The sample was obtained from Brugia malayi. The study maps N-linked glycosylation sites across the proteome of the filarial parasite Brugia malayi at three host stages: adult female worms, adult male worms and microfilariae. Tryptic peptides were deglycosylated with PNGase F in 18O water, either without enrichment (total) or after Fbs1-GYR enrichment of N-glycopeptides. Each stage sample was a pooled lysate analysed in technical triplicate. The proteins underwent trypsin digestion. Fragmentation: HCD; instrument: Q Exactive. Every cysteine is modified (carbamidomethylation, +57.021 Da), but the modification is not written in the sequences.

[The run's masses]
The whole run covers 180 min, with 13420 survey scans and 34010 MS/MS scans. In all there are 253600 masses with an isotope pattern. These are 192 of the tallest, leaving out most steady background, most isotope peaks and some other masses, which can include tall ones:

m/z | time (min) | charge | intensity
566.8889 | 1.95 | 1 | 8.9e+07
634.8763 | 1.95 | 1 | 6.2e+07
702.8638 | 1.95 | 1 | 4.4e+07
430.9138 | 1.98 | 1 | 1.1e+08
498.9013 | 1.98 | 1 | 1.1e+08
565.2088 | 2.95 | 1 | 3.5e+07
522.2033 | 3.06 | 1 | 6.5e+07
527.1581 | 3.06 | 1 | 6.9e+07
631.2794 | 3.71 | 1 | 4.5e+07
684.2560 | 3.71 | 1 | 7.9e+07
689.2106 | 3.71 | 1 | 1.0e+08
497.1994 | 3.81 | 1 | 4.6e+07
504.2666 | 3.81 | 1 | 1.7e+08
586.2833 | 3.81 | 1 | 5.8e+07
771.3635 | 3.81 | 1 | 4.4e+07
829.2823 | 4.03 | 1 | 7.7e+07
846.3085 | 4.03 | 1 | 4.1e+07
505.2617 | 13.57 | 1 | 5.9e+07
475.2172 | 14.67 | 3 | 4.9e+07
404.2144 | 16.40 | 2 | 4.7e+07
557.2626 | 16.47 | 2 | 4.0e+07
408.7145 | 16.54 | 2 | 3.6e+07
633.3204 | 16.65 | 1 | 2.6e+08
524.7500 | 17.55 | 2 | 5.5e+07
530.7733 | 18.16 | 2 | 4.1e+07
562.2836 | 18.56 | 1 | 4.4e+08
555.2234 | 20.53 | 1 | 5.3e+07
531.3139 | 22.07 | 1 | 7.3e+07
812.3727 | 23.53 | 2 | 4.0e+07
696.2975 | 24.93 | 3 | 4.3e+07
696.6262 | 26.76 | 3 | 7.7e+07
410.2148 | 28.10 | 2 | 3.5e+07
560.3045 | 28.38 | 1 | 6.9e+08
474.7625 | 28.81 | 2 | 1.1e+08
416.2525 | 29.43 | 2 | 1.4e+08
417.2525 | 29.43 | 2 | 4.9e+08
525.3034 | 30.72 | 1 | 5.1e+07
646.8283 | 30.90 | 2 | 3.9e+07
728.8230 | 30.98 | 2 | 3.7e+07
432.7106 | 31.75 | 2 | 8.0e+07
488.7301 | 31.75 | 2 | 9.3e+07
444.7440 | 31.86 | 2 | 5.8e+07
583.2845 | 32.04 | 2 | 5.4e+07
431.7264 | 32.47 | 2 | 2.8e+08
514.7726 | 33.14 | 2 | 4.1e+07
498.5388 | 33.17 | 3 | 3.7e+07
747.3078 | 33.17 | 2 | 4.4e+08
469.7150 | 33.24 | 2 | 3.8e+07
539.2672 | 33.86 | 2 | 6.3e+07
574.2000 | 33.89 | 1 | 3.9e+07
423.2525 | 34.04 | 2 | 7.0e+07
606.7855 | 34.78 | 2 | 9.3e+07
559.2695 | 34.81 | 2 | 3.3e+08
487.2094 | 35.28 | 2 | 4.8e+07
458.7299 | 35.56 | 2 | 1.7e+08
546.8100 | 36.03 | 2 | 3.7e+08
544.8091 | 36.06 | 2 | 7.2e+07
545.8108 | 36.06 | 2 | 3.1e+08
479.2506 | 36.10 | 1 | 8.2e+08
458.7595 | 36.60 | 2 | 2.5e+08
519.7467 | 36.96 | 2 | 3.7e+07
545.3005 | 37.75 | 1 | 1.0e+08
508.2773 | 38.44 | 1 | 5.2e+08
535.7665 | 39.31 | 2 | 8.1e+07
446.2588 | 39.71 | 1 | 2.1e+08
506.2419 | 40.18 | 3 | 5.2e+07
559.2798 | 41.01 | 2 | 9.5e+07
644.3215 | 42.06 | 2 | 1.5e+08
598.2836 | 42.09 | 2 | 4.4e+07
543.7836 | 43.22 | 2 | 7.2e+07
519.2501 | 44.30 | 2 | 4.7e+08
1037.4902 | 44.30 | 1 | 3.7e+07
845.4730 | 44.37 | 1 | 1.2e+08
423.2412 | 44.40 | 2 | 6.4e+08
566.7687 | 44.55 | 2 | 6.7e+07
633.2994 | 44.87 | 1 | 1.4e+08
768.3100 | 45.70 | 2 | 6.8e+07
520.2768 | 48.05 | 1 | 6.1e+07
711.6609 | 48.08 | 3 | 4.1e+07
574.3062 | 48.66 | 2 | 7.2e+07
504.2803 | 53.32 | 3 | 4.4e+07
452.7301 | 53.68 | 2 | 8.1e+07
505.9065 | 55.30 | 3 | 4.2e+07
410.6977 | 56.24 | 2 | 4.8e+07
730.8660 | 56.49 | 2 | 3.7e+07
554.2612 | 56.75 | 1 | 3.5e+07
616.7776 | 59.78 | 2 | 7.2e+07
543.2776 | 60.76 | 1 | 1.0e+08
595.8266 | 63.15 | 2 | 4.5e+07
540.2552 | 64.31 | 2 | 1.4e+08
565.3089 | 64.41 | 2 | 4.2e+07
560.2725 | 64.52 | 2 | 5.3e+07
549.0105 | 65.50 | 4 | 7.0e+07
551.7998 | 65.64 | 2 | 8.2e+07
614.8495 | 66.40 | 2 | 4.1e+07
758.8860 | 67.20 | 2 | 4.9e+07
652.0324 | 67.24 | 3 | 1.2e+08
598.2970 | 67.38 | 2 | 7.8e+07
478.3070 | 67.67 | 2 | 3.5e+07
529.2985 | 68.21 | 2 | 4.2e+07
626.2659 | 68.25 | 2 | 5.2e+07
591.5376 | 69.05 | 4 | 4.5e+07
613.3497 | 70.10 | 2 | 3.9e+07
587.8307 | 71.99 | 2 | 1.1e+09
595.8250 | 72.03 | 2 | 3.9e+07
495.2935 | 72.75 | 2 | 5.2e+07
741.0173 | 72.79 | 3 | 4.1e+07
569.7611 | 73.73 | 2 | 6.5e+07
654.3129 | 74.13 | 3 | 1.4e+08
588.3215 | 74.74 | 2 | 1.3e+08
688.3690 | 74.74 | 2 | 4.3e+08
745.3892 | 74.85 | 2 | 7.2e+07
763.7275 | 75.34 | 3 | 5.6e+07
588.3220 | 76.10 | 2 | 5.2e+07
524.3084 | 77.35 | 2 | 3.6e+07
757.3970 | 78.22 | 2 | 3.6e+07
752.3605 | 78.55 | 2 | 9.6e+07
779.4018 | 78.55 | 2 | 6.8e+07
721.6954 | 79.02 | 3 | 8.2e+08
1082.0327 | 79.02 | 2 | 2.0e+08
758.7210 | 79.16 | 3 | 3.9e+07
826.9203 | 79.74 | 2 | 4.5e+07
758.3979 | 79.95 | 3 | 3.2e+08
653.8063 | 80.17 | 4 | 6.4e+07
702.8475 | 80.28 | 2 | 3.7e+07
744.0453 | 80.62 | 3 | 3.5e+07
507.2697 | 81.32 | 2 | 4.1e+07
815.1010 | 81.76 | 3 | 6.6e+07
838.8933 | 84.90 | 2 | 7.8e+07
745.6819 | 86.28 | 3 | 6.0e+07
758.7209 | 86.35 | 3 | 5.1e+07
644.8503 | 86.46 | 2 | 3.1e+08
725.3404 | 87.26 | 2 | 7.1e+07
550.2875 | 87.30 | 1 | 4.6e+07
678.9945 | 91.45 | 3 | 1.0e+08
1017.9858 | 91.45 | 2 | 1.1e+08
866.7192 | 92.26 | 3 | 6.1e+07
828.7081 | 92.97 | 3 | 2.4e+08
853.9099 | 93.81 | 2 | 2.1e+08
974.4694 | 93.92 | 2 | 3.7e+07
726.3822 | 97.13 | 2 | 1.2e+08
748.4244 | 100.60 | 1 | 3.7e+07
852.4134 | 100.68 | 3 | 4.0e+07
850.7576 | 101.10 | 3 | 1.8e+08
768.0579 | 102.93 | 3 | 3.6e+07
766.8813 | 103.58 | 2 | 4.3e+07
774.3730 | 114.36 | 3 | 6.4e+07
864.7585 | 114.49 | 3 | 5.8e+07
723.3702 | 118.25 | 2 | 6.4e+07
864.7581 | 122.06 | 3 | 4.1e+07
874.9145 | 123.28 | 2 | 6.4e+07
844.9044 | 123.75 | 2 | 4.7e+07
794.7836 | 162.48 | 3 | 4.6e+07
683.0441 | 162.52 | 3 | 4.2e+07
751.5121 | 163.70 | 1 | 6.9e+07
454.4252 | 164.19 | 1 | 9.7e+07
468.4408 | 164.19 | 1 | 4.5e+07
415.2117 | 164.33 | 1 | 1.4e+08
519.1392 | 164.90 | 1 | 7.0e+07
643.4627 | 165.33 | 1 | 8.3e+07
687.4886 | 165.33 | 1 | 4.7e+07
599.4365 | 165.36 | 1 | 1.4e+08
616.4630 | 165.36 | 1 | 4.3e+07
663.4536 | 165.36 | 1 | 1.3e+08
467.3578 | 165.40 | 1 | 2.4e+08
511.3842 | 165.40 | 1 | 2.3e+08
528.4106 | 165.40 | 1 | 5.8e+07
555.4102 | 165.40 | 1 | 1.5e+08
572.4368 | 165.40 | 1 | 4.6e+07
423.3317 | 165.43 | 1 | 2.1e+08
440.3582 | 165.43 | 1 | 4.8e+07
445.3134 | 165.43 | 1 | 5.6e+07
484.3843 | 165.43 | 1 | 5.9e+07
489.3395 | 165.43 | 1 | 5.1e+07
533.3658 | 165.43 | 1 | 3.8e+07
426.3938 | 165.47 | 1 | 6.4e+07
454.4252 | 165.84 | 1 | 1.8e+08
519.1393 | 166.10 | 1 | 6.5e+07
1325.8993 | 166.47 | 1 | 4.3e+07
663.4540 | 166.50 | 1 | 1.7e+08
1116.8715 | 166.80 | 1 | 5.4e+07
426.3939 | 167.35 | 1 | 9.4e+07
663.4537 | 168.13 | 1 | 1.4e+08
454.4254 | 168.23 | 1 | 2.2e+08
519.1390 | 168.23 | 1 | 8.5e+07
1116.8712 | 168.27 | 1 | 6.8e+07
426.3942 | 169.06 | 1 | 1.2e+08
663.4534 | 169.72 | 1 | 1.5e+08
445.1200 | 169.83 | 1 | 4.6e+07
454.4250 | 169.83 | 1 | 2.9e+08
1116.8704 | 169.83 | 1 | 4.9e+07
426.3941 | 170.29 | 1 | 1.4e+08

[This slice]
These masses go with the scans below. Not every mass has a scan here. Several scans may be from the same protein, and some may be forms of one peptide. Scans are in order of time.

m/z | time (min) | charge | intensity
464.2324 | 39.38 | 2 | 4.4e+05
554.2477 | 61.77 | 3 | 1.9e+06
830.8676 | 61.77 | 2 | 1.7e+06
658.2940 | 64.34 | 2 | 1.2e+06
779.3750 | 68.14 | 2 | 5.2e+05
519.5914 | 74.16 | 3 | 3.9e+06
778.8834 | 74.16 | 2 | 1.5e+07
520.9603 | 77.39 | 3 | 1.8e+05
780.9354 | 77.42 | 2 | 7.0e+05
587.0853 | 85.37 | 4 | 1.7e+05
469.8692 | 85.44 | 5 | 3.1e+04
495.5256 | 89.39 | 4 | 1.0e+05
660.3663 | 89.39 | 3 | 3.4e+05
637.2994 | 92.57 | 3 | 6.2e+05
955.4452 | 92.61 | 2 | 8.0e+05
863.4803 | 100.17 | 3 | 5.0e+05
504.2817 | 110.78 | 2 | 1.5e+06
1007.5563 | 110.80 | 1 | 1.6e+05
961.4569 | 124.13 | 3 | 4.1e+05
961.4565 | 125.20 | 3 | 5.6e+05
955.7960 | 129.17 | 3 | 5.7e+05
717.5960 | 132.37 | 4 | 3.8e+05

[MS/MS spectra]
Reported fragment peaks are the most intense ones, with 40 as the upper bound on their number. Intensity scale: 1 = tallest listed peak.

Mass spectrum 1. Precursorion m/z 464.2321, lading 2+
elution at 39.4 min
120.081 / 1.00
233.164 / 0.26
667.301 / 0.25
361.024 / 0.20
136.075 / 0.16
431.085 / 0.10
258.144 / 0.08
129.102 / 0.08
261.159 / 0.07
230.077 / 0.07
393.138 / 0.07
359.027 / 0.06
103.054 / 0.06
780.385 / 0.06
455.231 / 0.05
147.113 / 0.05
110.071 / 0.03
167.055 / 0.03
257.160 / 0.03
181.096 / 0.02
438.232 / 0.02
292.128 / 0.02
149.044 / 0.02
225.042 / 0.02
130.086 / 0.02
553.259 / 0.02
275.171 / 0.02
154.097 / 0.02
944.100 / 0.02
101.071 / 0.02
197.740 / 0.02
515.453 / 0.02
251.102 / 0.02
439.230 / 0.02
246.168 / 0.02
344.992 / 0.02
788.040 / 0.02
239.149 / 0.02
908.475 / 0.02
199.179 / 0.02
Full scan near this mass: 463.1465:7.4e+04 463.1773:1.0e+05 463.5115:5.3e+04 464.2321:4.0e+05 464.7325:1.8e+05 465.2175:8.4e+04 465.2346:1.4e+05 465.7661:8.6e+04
Likeliest peptide: FLNDYQK
Chance of being right: 0.99
Source protein: RuvB-like helicase (Bma-ruvb-2, A0A1I9G102)
Annotated peaks: 147.113 y1; 275.171 y2; 438.232 y3; 553.259 y4; 667.301 y5; 780.385 y6; 261.159 b2; 129.102 y1-18; 130.086 y1-17; 257.160 y2-18; 258.144 y2-17; 233.164 a2; 230.077 int(ND); 292.128 int(YQ); 393.138 int(NDY); 101.071 imm Q; 120.081 imm F; 136.075 imm Y

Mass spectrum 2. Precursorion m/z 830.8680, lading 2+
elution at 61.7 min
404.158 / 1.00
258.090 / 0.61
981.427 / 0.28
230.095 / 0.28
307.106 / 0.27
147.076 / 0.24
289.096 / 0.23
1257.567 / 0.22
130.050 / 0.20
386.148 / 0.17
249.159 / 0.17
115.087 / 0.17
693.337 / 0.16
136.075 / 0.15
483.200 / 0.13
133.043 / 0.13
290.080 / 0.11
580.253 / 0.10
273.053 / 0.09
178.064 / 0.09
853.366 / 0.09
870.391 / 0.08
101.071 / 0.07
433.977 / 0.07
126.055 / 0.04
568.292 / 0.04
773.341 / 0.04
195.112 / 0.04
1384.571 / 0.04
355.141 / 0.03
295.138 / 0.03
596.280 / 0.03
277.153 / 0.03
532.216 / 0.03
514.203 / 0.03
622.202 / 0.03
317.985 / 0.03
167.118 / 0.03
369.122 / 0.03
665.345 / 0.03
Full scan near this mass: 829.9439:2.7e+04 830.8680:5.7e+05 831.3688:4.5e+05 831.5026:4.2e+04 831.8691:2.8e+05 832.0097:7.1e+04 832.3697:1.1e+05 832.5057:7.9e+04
Likeliest peptide: YIPPPCQICQPCQ
Chance of being right: 0.90
Source protein: Bm8725 (Bm8725, Q6RCM3)
Annotated peaks: 147.076 y1; 307.106 y2; 404.158 y3; 532.216 y4; 1384.571 y11; 277.153 b2; 1257.567 b10; 130.050 y1-17; 289.096 y2-18; 290.080 y2-17; 386.148 y3-18; 514.203 y4-18; 249.159 a2; 167.118 int(PP-28); 195.112 int(PP); 230.095 int(PC-28); 258.090 int(PC); 355.141 int(PPC); 483.200 int(PPCQ); 580.253 int(PPPCQ); 596.280 int(PPCQI); 693.337 int(PPPCQI); 101.071 imm Q; 133.043 imm C(cam); 136.075 imm Y

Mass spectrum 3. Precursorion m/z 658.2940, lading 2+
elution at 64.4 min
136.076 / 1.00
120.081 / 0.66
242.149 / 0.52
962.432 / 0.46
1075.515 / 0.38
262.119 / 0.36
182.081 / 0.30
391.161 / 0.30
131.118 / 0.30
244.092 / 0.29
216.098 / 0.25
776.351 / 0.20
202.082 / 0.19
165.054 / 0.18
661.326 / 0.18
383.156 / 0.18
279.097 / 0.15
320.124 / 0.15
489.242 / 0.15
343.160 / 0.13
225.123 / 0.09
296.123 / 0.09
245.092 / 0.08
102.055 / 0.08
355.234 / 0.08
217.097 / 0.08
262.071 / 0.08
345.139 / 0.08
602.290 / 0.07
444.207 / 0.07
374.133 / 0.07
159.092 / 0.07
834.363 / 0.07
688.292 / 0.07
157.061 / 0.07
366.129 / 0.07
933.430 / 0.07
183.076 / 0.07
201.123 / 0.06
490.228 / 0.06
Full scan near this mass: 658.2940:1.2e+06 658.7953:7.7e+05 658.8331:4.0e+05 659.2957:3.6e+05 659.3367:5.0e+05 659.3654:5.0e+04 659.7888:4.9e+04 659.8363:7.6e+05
Likeliest peptide: FNEVTNEVSNY
Chance of being right: 0.99
Source protein: Elongation factor 1-alpha (Bm5195, A0A1I9G191)
Annotated peaks: 182.081 y1; 296.123 y2; 383.156 y3; 262.119 b2; 391.161 b3; 490.228 b4; 834.363 b7; 933.430 b8; 279.097 y2-17; 366.129 y3-17; 245.092 b2-17; 374.133 b3-17; 688.292 b6-17; 201.123 int(VT); 202.082 int(SN); 216.098 int(TN); 244.092 int(NE); 343.160 int(NEV); 345.139 int(TNE); 444.207 int(NEVT); 102.055 imm E; 120.081 imm F; 136.076 imm Y

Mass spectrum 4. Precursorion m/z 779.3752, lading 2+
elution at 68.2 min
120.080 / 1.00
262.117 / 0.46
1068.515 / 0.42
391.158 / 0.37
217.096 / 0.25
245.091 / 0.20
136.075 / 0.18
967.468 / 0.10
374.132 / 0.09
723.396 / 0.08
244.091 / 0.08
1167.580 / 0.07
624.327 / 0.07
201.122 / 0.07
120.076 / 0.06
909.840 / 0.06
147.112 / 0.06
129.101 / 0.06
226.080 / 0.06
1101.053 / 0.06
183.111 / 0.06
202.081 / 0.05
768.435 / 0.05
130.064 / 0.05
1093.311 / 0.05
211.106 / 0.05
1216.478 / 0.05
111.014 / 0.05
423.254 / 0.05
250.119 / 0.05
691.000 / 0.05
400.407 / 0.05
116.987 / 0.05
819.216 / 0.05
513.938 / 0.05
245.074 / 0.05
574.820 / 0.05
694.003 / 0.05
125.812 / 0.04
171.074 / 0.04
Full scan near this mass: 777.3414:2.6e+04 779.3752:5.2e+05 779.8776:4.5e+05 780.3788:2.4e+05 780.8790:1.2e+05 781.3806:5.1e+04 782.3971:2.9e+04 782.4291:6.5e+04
Likeliest peptide: FNEVTN[+0.9840]EVSNYIK
Chance of being right: 0.95
Source protein: Elongation factor 1-alpha (Bm5195, A0A1I9G191)
Annotated peaks: 147.112 y1; 423.254 y3; 624.327 y5; 723.396 y6; 967.468 y8; 1068.515 y9; 1167.580 y10; 262.117 b2; 391.158 b3; 129.101 y1-18; 245.091 b2-17; 374.132 b3-17; 183.111 int(VT-18); 201.122 int(VT); 202.081 int(SN); 226.080 int(NE-18); 244.091 int(NE); 245.074 int(N[+0.9840]E); 120.080 imm F; 136.075 imm Y

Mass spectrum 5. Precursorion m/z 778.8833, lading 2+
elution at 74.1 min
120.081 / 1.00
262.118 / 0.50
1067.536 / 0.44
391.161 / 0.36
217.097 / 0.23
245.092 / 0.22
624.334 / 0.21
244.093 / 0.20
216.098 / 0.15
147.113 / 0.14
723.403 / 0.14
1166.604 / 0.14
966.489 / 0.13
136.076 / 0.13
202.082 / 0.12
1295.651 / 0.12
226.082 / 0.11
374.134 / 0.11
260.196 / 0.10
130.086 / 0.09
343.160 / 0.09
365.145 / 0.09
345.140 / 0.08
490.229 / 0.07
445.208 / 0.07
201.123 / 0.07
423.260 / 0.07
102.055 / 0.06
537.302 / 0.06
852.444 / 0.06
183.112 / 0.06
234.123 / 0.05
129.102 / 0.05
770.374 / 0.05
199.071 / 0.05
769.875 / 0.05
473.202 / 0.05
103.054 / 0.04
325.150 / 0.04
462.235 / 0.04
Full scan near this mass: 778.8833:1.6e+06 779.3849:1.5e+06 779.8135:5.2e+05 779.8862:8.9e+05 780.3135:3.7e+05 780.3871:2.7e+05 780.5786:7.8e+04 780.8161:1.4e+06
Against scan 4, this peptide measures about 0.98 Da lighter. The peaks in common include that scan's b2, b3, y1, y3, y5 and y6. Shifted by that mass: scan 4's y8 to 966.489, y9 to 1067.536, y10 to 1166.604.
Likeliest peptide: FNEVTNEVSNYIK
Chance of being right: 0.99
Source protein: Elongation factor 1-alpha (Bm5195, A0A1I9G191)
Annotated peaks: 147.113 y1; 260.196 y2; 423.260 y3; 537.302 y4; 624.334 y5; 723.403 y6; 852.444 y7; 966.489 y8; 1067.536 y9; 1166.604 y10; 1295.651 y11; 262.118 b2; 391.161 b3; 490.229 b4; 129.102 y1-18; 130.086 y1-17; 245.092 b2-17; 374.134 b3-17; 473.202 b4-17; 234.123 a2; 462.235 a4; 769.875 precursor-18^2; 770.374 precursor-17^2; 183.112 int(VT-18); 201.123 int(VT); 202.082 int(SN); 216.098 int(TN); 226.082 int(NE-18); 244.093 int(NE); 325.150 int(NEV-18); 343.160 int(NEV); 345.140 int(TNE); 365.145 int(SNY); 102.055 imm E; 120.081 imm F; 136.076 imm Y

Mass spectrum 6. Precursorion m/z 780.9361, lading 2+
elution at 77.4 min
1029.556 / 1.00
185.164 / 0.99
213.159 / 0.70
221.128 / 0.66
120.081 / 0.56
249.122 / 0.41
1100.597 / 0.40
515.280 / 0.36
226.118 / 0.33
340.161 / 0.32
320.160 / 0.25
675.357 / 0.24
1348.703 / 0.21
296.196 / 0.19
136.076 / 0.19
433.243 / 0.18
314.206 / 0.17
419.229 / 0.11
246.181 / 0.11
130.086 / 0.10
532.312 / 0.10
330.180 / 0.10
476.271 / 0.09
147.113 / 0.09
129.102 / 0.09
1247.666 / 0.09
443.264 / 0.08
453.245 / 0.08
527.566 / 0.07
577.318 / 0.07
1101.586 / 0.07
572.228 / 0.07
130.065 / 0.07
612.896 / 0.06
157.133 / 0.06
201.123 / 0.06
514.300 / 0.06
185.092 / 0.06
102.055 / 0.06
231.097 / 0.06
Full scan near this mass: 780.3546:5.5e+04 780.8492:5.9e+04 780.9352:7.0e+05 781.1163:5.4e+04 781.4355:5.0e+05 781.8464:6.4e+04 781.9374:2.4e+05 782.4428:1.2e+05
Likeliest peptide: IVTFAPQNLTTEVK
Chance of being right: 0.99
Source protein: a variant or close relative of Elongation factor 1-alpha (Bm5195, A0A1I9G191)
Annotated peaks: 147.113 y1; 246.181 y2; 476.271 y4; 577.318 y5; 1029.556 y9; 515.280 y9^2; 1100.597 y10; 1247.666 y11; 1348.703 y12; 213.159 b2; 314.206 b3; 532.312 b5; 129.102 y1-18; 130.086 y1-17; 296.196 b3-18; 443.264 b4-18; 514.300 b5-18; 185.164 a2; 201.123 int(VT); 221.128 int(TF-28); 226.118 int(PQ); 231.097 int(TE); 249.122 int(TF); 320.160 int(TFA); 340.161 int(PQN); 419.229 int(VTFA); 453.245 int(PQNL); 102.055 imm E; 120.081 imm F

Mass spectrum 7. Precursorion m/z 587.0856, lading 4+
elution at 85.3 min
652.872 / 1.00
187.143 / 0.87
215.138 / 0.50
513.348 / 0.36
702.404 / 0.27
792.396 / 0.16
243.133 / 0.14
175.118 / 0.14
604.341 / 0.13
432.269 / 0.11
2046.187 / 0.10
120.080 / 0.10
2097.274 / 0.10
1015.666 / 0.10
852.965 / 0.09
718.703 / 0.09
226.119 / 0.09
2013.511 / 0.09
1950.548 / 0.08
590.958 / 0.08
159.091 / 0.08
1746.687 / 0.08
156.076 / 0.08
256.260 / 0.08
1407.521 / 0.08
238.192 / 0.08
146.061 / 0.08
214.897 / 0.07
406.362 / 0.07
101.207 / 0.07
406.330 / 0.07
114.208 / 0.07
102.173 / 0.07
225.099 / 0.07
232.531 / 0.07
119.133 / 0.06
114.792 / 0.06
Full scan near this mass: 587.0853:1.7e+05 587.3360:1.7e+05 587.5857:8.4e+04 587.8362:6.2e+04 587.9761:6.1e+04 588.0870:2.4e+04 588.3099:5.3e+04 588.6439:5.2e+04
Likeliest peptide: TLLEALDSVVPPQRPTDKPLR
Chance of being right: 0.90
Source protein: a variant or close relative of Elongation factor 1-alpha (Bm5195, A0A1I9G191)
Annotated peaks: 175.118 y1; 513.348 y4; 604.341 y10^2; 652.872 y11^2; 702.404 y12^2; 852.965 y15^2; 215.138 b2; 187.143 a2; 226.119 int(PQ); 243.133 int(LE)

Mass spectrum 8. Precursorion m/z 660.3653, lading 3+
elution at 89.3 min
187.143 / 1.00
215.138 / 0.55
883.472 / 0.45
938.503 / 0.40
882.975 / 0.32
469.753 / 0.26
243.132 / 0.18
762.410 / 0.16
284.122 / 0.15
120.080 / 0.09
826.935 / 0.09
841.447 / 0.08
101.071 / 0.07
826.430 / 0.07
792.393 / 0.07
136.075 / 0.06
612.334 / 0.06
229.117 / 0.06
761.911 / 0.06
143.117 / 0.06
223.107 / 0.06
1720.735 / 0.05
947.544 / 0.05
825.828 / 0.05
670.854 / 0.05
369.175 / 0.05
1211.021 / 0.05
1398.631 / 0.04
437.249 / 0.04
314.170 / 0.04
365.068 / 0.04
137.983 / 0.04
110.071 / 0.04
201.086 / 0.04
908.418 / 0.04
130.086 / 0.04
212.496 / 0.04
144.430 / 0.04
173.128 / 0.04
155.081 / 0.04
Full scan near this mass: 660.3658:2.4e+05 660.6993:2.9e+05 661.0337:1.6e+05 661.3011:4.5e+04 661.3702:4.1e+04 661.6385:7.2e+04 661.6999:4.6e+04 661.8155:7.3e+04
Likeliest peptide: TLLEALDSVVPPQRPTDK
Chance of being right: 0.90
Source protein: a variant or close relative of Elongation factor 1-alpha (Bm5195, A0A1I9G191)
Annotated peaks: 841.447 y7; 938.503 y8; 469.753 y8^2; 612.334 y11^2; 761.911 y14^2; 826.430 y15^2; 882.975 y16^2; 215.138 b2; 130.086 y1-17; 187.143 a2; 201.086 int(EA); 229.117 int(LD); 243.132 int(LE); 314.170 int(LEA); 101.071 imm Q; 826.935 y15^2 M+1; 883.472 y16^2 M+1

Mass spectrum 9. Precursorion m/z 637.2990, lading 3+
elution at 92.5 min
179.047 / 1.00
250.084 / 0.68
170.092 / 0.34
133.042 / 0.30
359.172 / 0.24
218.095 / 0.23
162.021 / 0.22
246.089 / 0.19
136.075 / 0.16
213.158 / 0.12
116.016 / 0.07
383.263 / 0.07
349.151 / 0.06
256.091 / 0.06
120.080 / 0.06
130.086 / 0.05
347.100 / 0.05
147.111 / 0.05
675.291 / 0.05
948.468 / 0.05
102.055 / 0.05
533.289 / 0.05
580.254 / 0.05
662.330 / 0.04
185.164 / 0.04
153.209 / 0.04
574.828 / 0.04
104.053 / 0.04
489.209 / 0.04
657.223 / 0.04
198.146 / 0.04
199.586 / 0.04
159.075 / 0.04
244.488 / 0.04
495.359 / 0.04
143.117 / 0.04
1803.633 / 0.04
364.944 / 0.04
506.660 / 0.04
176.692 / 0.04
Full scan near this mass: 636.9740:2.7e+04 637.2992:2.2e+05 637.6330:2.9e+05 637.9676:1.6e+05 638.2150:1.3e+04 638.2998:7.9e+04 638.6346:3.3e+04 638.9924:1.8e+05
Likeliest peptide: NMITGTSQADCAVLVVAC
Chance of being right: 0.90
Source protein: Elongation factor 1-alpha (Bm5195, A0A1I9G191)
Annotated peaks: 179.047 y1; 250.084 y2; 349.151 y3; 246.089 b2; 359.172 b3; 218.095 a2; 159.075 int(TG); 185.164 int(VL-28); 213.158 int(VL); 347.100 int(ADC); 383.263 int(AVLV); 104.053 imm M; 133.042 imm C(cam)

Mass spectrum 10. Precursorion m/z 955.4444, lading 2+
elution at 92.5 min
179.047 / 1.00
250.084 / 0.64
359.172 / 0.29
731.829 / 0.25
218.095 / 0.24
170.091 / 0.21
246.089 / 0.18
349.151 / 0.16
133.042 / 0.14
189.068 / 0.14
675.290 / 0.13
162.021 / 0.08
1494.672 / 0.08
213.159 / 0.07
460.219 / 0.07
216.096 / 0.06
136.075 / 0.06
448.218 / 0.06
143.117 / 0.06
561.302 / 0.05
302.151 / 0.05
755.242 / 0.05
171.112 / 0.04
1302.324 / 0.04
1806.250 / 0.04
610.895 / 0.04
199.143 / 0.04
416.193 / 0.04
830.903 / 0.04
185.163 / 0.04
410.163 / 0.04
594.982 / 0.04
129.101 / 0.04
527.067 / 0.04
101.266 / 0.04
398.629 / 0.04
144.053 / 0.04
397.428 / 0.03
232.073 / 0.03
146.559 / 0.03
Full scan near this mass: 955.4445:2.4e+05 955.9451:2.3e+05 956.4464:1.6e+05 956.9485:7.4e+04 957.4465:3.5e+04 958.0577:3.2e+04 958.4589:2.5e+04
Same neutral mass as scan 9, in a different charge state and at about the same time. Recurring here: scan 9's b2, b3, y1, y2 and y3.
Likeliest peptide: NMITGTSQADCAVLVVAC
Chance of being right: 0.90
Source protein: Elongation factor 1-alpha (Bm5195, A0A1I9G191)
Annotated peaks: 179.047 y1; 250.084 y2; 349.151 y3; 448.218 y4; 561.302 y5; 246.089 b2; 359.172 b3; 460.219 b4; 232.073 y2-18; 218.095 a2; 143.117 int(AV-28); 171.112 int(AV); 185.163 int(VL-28); 199.143 int(VV); 213.159 int(VL); 216.096 int(SQ); 133.042 imm C(cam)

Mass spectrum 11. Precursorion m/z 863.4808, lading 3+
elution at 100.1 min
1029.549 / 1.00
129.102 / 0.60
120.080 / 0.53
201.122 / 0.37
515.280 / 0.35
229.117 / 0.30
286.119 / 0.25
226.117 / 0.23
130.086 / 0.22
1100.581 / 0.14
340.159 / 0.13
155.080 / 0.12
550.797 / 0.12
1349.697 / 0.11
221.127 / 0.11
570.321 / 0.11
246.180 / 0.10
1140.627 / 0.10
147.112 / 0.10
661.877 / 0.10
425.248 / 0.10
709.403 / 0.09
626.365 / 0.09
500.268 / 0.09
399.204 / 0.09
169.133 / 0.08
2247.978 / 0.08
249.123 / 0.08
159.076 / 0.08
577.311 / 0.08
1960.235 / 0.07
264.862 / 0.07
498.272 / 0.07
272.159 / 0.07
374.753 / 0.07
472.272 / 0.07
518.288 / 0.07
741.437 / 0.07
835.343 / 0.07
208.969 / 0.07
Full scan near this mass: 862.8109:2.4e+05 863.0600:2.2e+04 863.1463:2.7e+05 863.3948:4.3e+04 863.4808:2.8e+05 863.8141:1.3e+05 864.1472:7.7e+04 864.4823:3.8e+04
Likeliest peptide: VETGILKPGMIVTFAPQNLTTEVK picked at isotope +2
Chance of being right: 0.90
Source protein: a variant or close relative of Elongation factor 1-alpha (Bm5195, A0A1I9G191)
Annotated peaks: 147.112 y1; 246.180 y2; 577.311 y5; 1029.549 y9; 515.280 y9^2; 1100.581 y10; 550.797 y10^2; 229.117 b2; 500.268 b5; 741.437 b7; 570.321 b11^2; 129.102 y1-18; 130.086 y1-17; 201.122 a2; 472.272 a5; 155.080 int(PG); 159.076 int(TG); 221.127 int(TF-28); 226.117 int(PQ); 249.123 int(TF); 272.159 int(TGI); 286.119 int(PGM); 340.159 int(PQN); 399.204 int(PGMI); 498.272 int(PGMIV); 120.080 imm F

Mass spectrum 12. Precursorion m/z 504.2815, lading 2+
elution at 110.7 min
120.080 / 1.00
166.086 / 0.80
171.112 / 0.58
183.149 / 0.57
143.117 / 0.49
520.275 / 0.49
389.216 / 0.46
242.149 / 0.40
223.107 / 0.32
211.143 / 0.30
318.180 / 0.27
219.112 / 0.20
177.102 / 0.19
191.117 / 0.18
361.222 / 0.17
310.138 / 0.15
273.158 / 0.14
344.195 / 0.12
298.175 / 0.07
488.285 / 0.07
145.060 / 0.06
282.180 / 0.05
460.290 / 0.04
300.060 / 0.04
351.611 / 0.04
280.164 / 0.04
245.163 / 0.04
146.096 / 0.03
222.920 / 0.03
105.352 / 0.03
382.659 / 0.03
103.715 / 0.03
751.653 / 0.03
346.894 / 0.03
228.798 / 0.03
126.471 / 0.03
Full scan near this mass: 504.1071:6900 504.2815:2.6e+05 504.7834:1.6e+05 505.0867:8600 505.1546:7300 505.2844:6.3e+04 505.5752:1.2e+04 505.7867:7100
Likeliest peptide: AVAFVPISGF
Chance of being right: 0.99
Source protein: Elongation factor 1-alpha (Bm5195, A0A1I9G191)
Annotated peaks: 166.086 y1; 223.107 y2; 310.138 y3; 520.275 y5; 171.112 b2; 242.149 b3; 389.216 b4; 488.285 b5; 143.117 a2; 361.222 a4; 460.290 a5; 145.060 int(SG); 183.149 int(PI-28); 191.117 int(AF-28); 211.143 int(PI); 219.112 int(AF); 280.164 int(PIS-18); 298.175 int(PIS); 318.180 int(VAF); 344.195 int(FVP); 120.080 imm F

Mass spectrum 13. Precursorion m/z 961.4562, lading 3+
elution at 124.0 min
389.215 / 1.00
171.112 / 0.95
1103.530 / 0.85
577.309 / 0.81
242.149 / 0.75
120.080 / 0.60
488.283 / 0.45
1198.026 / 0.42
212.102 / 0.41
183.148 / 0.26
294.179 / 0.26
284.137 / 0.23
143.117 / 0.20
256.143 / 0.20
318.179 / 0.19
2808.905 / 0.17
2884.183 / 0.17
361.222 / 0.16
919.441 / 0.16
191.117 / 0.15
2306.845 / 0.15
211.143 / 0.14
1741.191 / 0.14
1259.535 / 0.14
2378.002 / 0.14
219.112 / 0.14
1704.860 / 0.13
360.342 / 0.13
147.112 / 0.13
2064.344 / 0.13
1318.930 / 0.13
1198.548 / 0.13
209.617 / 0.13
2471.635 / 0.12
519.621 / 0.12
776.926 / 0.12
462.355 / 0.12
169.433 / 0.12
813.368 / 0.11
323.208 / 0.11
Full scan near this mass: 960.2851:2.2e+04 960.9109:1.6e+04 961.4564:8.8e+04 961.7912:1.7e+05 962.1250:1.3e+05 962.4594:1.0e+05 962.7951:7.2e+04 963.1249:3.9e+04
Relative to scan 12, the neutral mass is about 1874.80 Da heavier. Shared peaks include scan 12's b2, b3, b4 and b5.
Likeliest peptide: AVAFVPISGFN[+0.9840]GDNM[+15.9949]LEPSPNMPWFK
Chance of being right: 0.70
Runners-up: AVAFVPISGFNGDN[+0.9840]M[+15.9949]LEPSPNMPWFK 0.20
Source protein: Elongation factor 1-alpha (Bm5195, A0A1I9G191)
Annotated peaks, taking the likeliest candidate: 147.112 y1; 294.179 y2; 577.309 y4; 919.441 y7; 1103.530 y9; 1198.026 y21^2; 171.112 b2; 242.149 b3; 389.215 b4; 488.283 b5; 143.117 a2; 361.222 a4; 183.148 int(PI-28); 191.117 int(AF-28); 211.143 int(PI); 212.102 int(PN); 219.112 int(AF); 256.143 int(PW-28); 284.137 int(PW); 318.179 int(VAF); 120.080 imm F

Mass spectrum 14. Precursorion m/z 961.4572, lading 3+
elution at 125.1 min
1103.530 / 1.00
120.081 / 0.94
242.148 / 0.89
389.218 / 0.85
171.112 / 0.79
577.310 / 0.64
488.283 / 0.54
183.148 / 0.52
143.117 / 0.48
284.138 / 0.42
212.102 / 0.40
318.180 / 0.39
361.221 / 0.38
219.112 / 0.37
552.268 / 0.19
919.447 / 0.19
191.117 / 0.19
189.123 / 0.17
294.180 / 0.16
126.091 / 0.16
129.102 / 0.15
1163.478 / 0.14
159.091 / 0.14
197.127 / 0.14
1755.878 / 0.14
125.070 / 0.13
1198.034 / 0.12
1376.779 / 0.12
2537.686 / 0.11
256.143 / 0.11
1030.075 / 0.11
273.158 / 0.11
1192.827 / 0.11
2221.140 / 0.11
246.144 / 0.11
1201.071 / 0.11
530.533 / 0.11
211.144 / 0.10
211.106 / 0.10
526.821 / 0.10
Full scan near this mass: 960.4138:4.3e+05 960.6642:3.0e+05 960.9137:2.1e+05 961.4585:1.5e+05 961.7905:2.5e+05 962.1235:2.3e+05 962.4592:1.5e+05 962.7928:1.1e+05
Compared with scan 12, this peptide measures about 1874.80 Da heavier. Shared peaks include that scan's b2, b3, b4 and b5.
Likeliest peptide: AVAFVPISGFN[+0.9840]GDNM[+15.9949]LEPSPNMPWFK
Chance of being right: 0.70
Runners-up: AVAFVPISGFNGDN[+0.9840]M[+15.9949]LEPSPNMPWFK 0.20
Source protein: Elongation factor 1-alpha (Bm5195, A0A1I9G191)
Annotated peaks, taking the likeliest candidate: 294.180 y2; 577.310 y4; 919.447 y7; 1103.530 y9; 552.268 y9^2; 1198.034 y21^2; 171.112 b2; 242.148 b3; 389.218 b4; 488.283 b5; 129.102 y1-18; 143.117 a2; 361.221 a4; 183.148 int(PI-28); 191.117 int(AF-28); 197.127 int(VP); 211.144 int(PI); 212.102 int(PN); 219.112 int(AF); 256.143 int(PW-28); 284.138 int(PW); 318.180 int(VAF); 120.081 imm F; 159.091 imm W

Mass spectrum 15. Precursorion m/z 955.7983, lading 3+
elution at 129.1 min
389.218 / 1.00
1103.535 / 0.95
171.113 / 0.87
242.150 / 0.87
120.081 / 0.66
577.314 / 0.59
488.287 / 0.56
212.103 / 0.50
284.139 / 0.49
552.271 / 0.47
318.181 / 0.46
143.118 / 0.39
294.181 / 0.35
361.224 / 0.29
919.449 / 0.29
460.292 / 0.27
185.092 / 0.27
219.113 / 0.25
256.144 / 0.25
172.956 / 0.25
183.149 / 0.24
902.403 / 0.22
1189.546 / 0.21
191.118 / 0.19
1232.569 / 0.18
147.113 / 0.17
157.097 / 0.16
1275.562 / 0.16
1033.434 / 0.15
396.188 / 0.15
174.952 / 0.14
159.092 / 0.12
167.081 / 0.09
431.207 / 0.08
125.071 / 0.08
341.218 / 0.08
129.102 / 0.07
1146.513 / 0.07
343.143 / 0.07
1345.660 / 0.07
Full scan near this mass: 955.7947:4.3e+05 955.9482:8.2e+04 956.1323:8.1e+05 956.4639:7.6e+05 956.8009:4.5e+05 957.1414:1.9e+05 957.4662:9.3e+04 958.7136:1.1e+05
Against scan 12, the neutral mass is about 1857.82 Da heavier. Shared peaks include that scan's b2, b3, b4 and b5.
Likeliest peptide: AVAFVPISGFNGDNMLEPSPNMPWFK
Chance of being right: 0.90
Source protein: Elongation factor 1-alpha (Bm5195, A0A1I9G191)
Annotated peaks: 147.113 y1; 294.181 y2; 577.314 y4; 919.449 y7; 1103.535 y9; 552.271 y9^2; 1232.569 y10; 1345.660 y11; 1189.546 y21^2; 171.113 b2; 242.150 b3; 389.218 b4; 488.287 b5; 129.102 y1-18; 143.118 a2; 361.224 a4; 460.292 a5; 157.097 int(PS-28); 167.081 int(PS-18); 185.092 int(PS); 191.118 int(AF-28); 212.103 int(PN); 219.113 int(AF); 256.144 int(PW-28); 284.139 int(PW); 318.181 int(VAF); 343.143 int(PNM); 396.188 int(PSPN); 431.207 int(PWF); 120.081 imm F; 159.092 imm W

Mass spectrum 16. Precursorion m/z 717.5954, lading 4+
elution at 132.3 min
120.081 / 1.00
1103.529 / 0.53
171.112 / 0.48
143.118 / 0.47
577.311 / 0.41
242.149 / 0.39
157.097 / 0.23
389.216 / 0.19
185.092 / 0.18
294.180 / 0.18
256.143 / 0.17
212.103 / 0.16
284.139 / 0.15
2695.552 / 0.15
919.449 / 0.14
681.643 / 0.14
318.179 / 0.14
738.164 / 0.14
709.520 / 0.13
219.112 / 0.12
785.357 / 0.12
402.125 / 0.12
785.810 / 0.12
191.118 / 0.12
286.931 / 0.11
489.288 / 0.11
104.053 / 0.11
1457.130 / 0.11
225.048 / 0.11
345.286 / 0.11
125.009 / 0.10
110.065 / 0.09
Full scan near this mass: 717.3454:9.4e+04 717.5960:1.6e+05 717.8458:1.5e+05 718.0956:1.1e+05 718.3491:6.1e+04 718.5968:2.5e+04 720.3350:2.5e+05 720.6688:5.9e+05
Likeliest peptide: AVAFVPISGFN[+0.9840]GDNMLEPSPNMPWFK picked at isotope +1
Chance of being right: 0.75
Runners-up: AVAFVPISGFNGDN[+0.9840]MLEPSPNMPWFK picked at isotope +1 0.15
Source protein: Elongation factor 1-alpha (Bm5195, A0A1I9G191)
Annotated peaks, taking the likeliest candidate: 294.180 y2; 577.311 y4; 919.449 y7; 1103.529 y9; 171.112 b2; 242.149 b3; 389.216 b4; 143.118 a2; 157.097 int(PS-28); 185.092 int(PS); 191.118 int(AF-28); 212.103 int(PN); 219.112 int(AF); 256.143 int(PW-28); 284.139 int(PW); 318.179 int(VAF); 402.125 int(N[+0.9840]GDN); 104.053 imm M; 120.081 imm F

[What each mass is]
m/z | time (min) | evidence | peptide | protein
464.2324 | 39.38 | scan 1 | FLNDYQK | Bma-ruvb-2
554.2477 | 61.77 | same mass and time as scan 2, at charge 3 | YIPPPCQICQPCQ | Bm8725 (Q6RCM3)
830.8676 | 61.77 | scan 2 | YIPPPCQICQPCQ | Bm8725 (Q6RCM3)
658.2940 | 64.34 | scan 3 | FNEVTNEVSNY | Elongation factor 1-alpha (A0A1I9G191)
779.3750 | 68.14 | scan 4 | FNEVTN[+0.9840]EVSNYIK | Elongation factor 1-alpha (A0A1I9G191)
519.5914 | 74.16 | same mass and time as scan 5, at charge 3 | FNEVTNEVSNYIK | Elongation factor 1-alpha (A0A1I9G191)
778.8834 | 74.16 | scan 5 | FNEVTNEVSNYIK | Elongation factor 1-alpha (A0A1I9G191)
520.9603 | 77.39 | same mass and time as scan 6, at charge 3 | IVTFAPQNLTTEVK | a variant or close relative of Elongation factor 1-alpha (A0A1I9G191)
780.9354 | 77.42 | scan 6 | IVTFAPQNLTTEVK | a variant or close relative of Elongation factor 1-alpha (A0A1I9G191)
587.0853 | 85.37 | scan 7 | TLLEALDSVVPPQRPTDKPLR | a variant or close relative of Elongation factor 1-alpha (A0A1I9G191)
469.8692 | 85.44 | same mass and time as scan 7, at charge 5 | TLLEALDSVVPPQRPTDKPLR | a variant or close relative of Elongation factor 1-alpha (A0A1I9G191)
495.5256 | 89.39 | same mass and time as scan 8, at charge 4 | TLLEALDSVVPPQRPTDK | a variant or close relative of Elongation factor 1-alpha (A0A1I9G191)
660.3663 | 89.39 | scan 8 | TLLEALDSVVPPQRPTDK | a variant or close relative of Elongation factor 1-alpha (A0A1I9G191)
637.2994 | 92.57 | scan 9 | NMITGTSQADCAVLVVAC | Elongation factor 1-alpha (A0A1I9G191)
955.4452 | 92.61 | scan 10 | NMITGTSQADCAVLVVAC | Elongation factor 1-alpha (A0A1I9G191)
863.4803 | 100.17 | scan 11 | VETGILKPGMIVTFAPQNLTTEVK picked at isotope +2 | a variant or close relative of Elongation factor 1-alpha (A0A1I9G191)
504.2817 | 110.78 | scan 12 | AVAFVPISGF | Elongation factor 1-alpha (A0A1I9G191)
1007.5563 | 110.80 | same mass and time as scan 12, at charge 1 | AVAFVPISGF | Elongation factor 1-alpha (A0A1I9G191)
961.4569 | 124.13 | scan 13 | AVAFVPISGFN[+0.9840]GDNM[+15.9949]LEPSPNMPWFK (uncertain) | Elongation factor 1-alpha (A0A1I9G191)
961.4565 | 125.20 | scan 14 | AVAFVPISGFN[+0.9840]GDNM[+15.9949]LEPSPNMPWFK (uncertain) | Elongation factor 1-alpha (A0A1I9G191)
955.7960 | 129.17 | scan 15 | AVAFVPISGFNGDNMLEPSPNMPWFK | Elongation factor 1-alpha (A0A1I9G191)
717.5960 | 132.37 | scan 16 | AVAFVPISGFN[+0.9840]GDNMLEPSPNMPWFK picked at isotope +1 (uncertain) | Elongation factor 1-alpha (A0A1I9G191)

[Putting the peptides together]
- Scans 3, 4, 5, 6, 7, 8, 9, 10, 11, 12, 13, 14, 15 and 16: 9 peptides of Elongation factor 1-alpha (Bm5195, A0A1I9G191) or of its close relatives.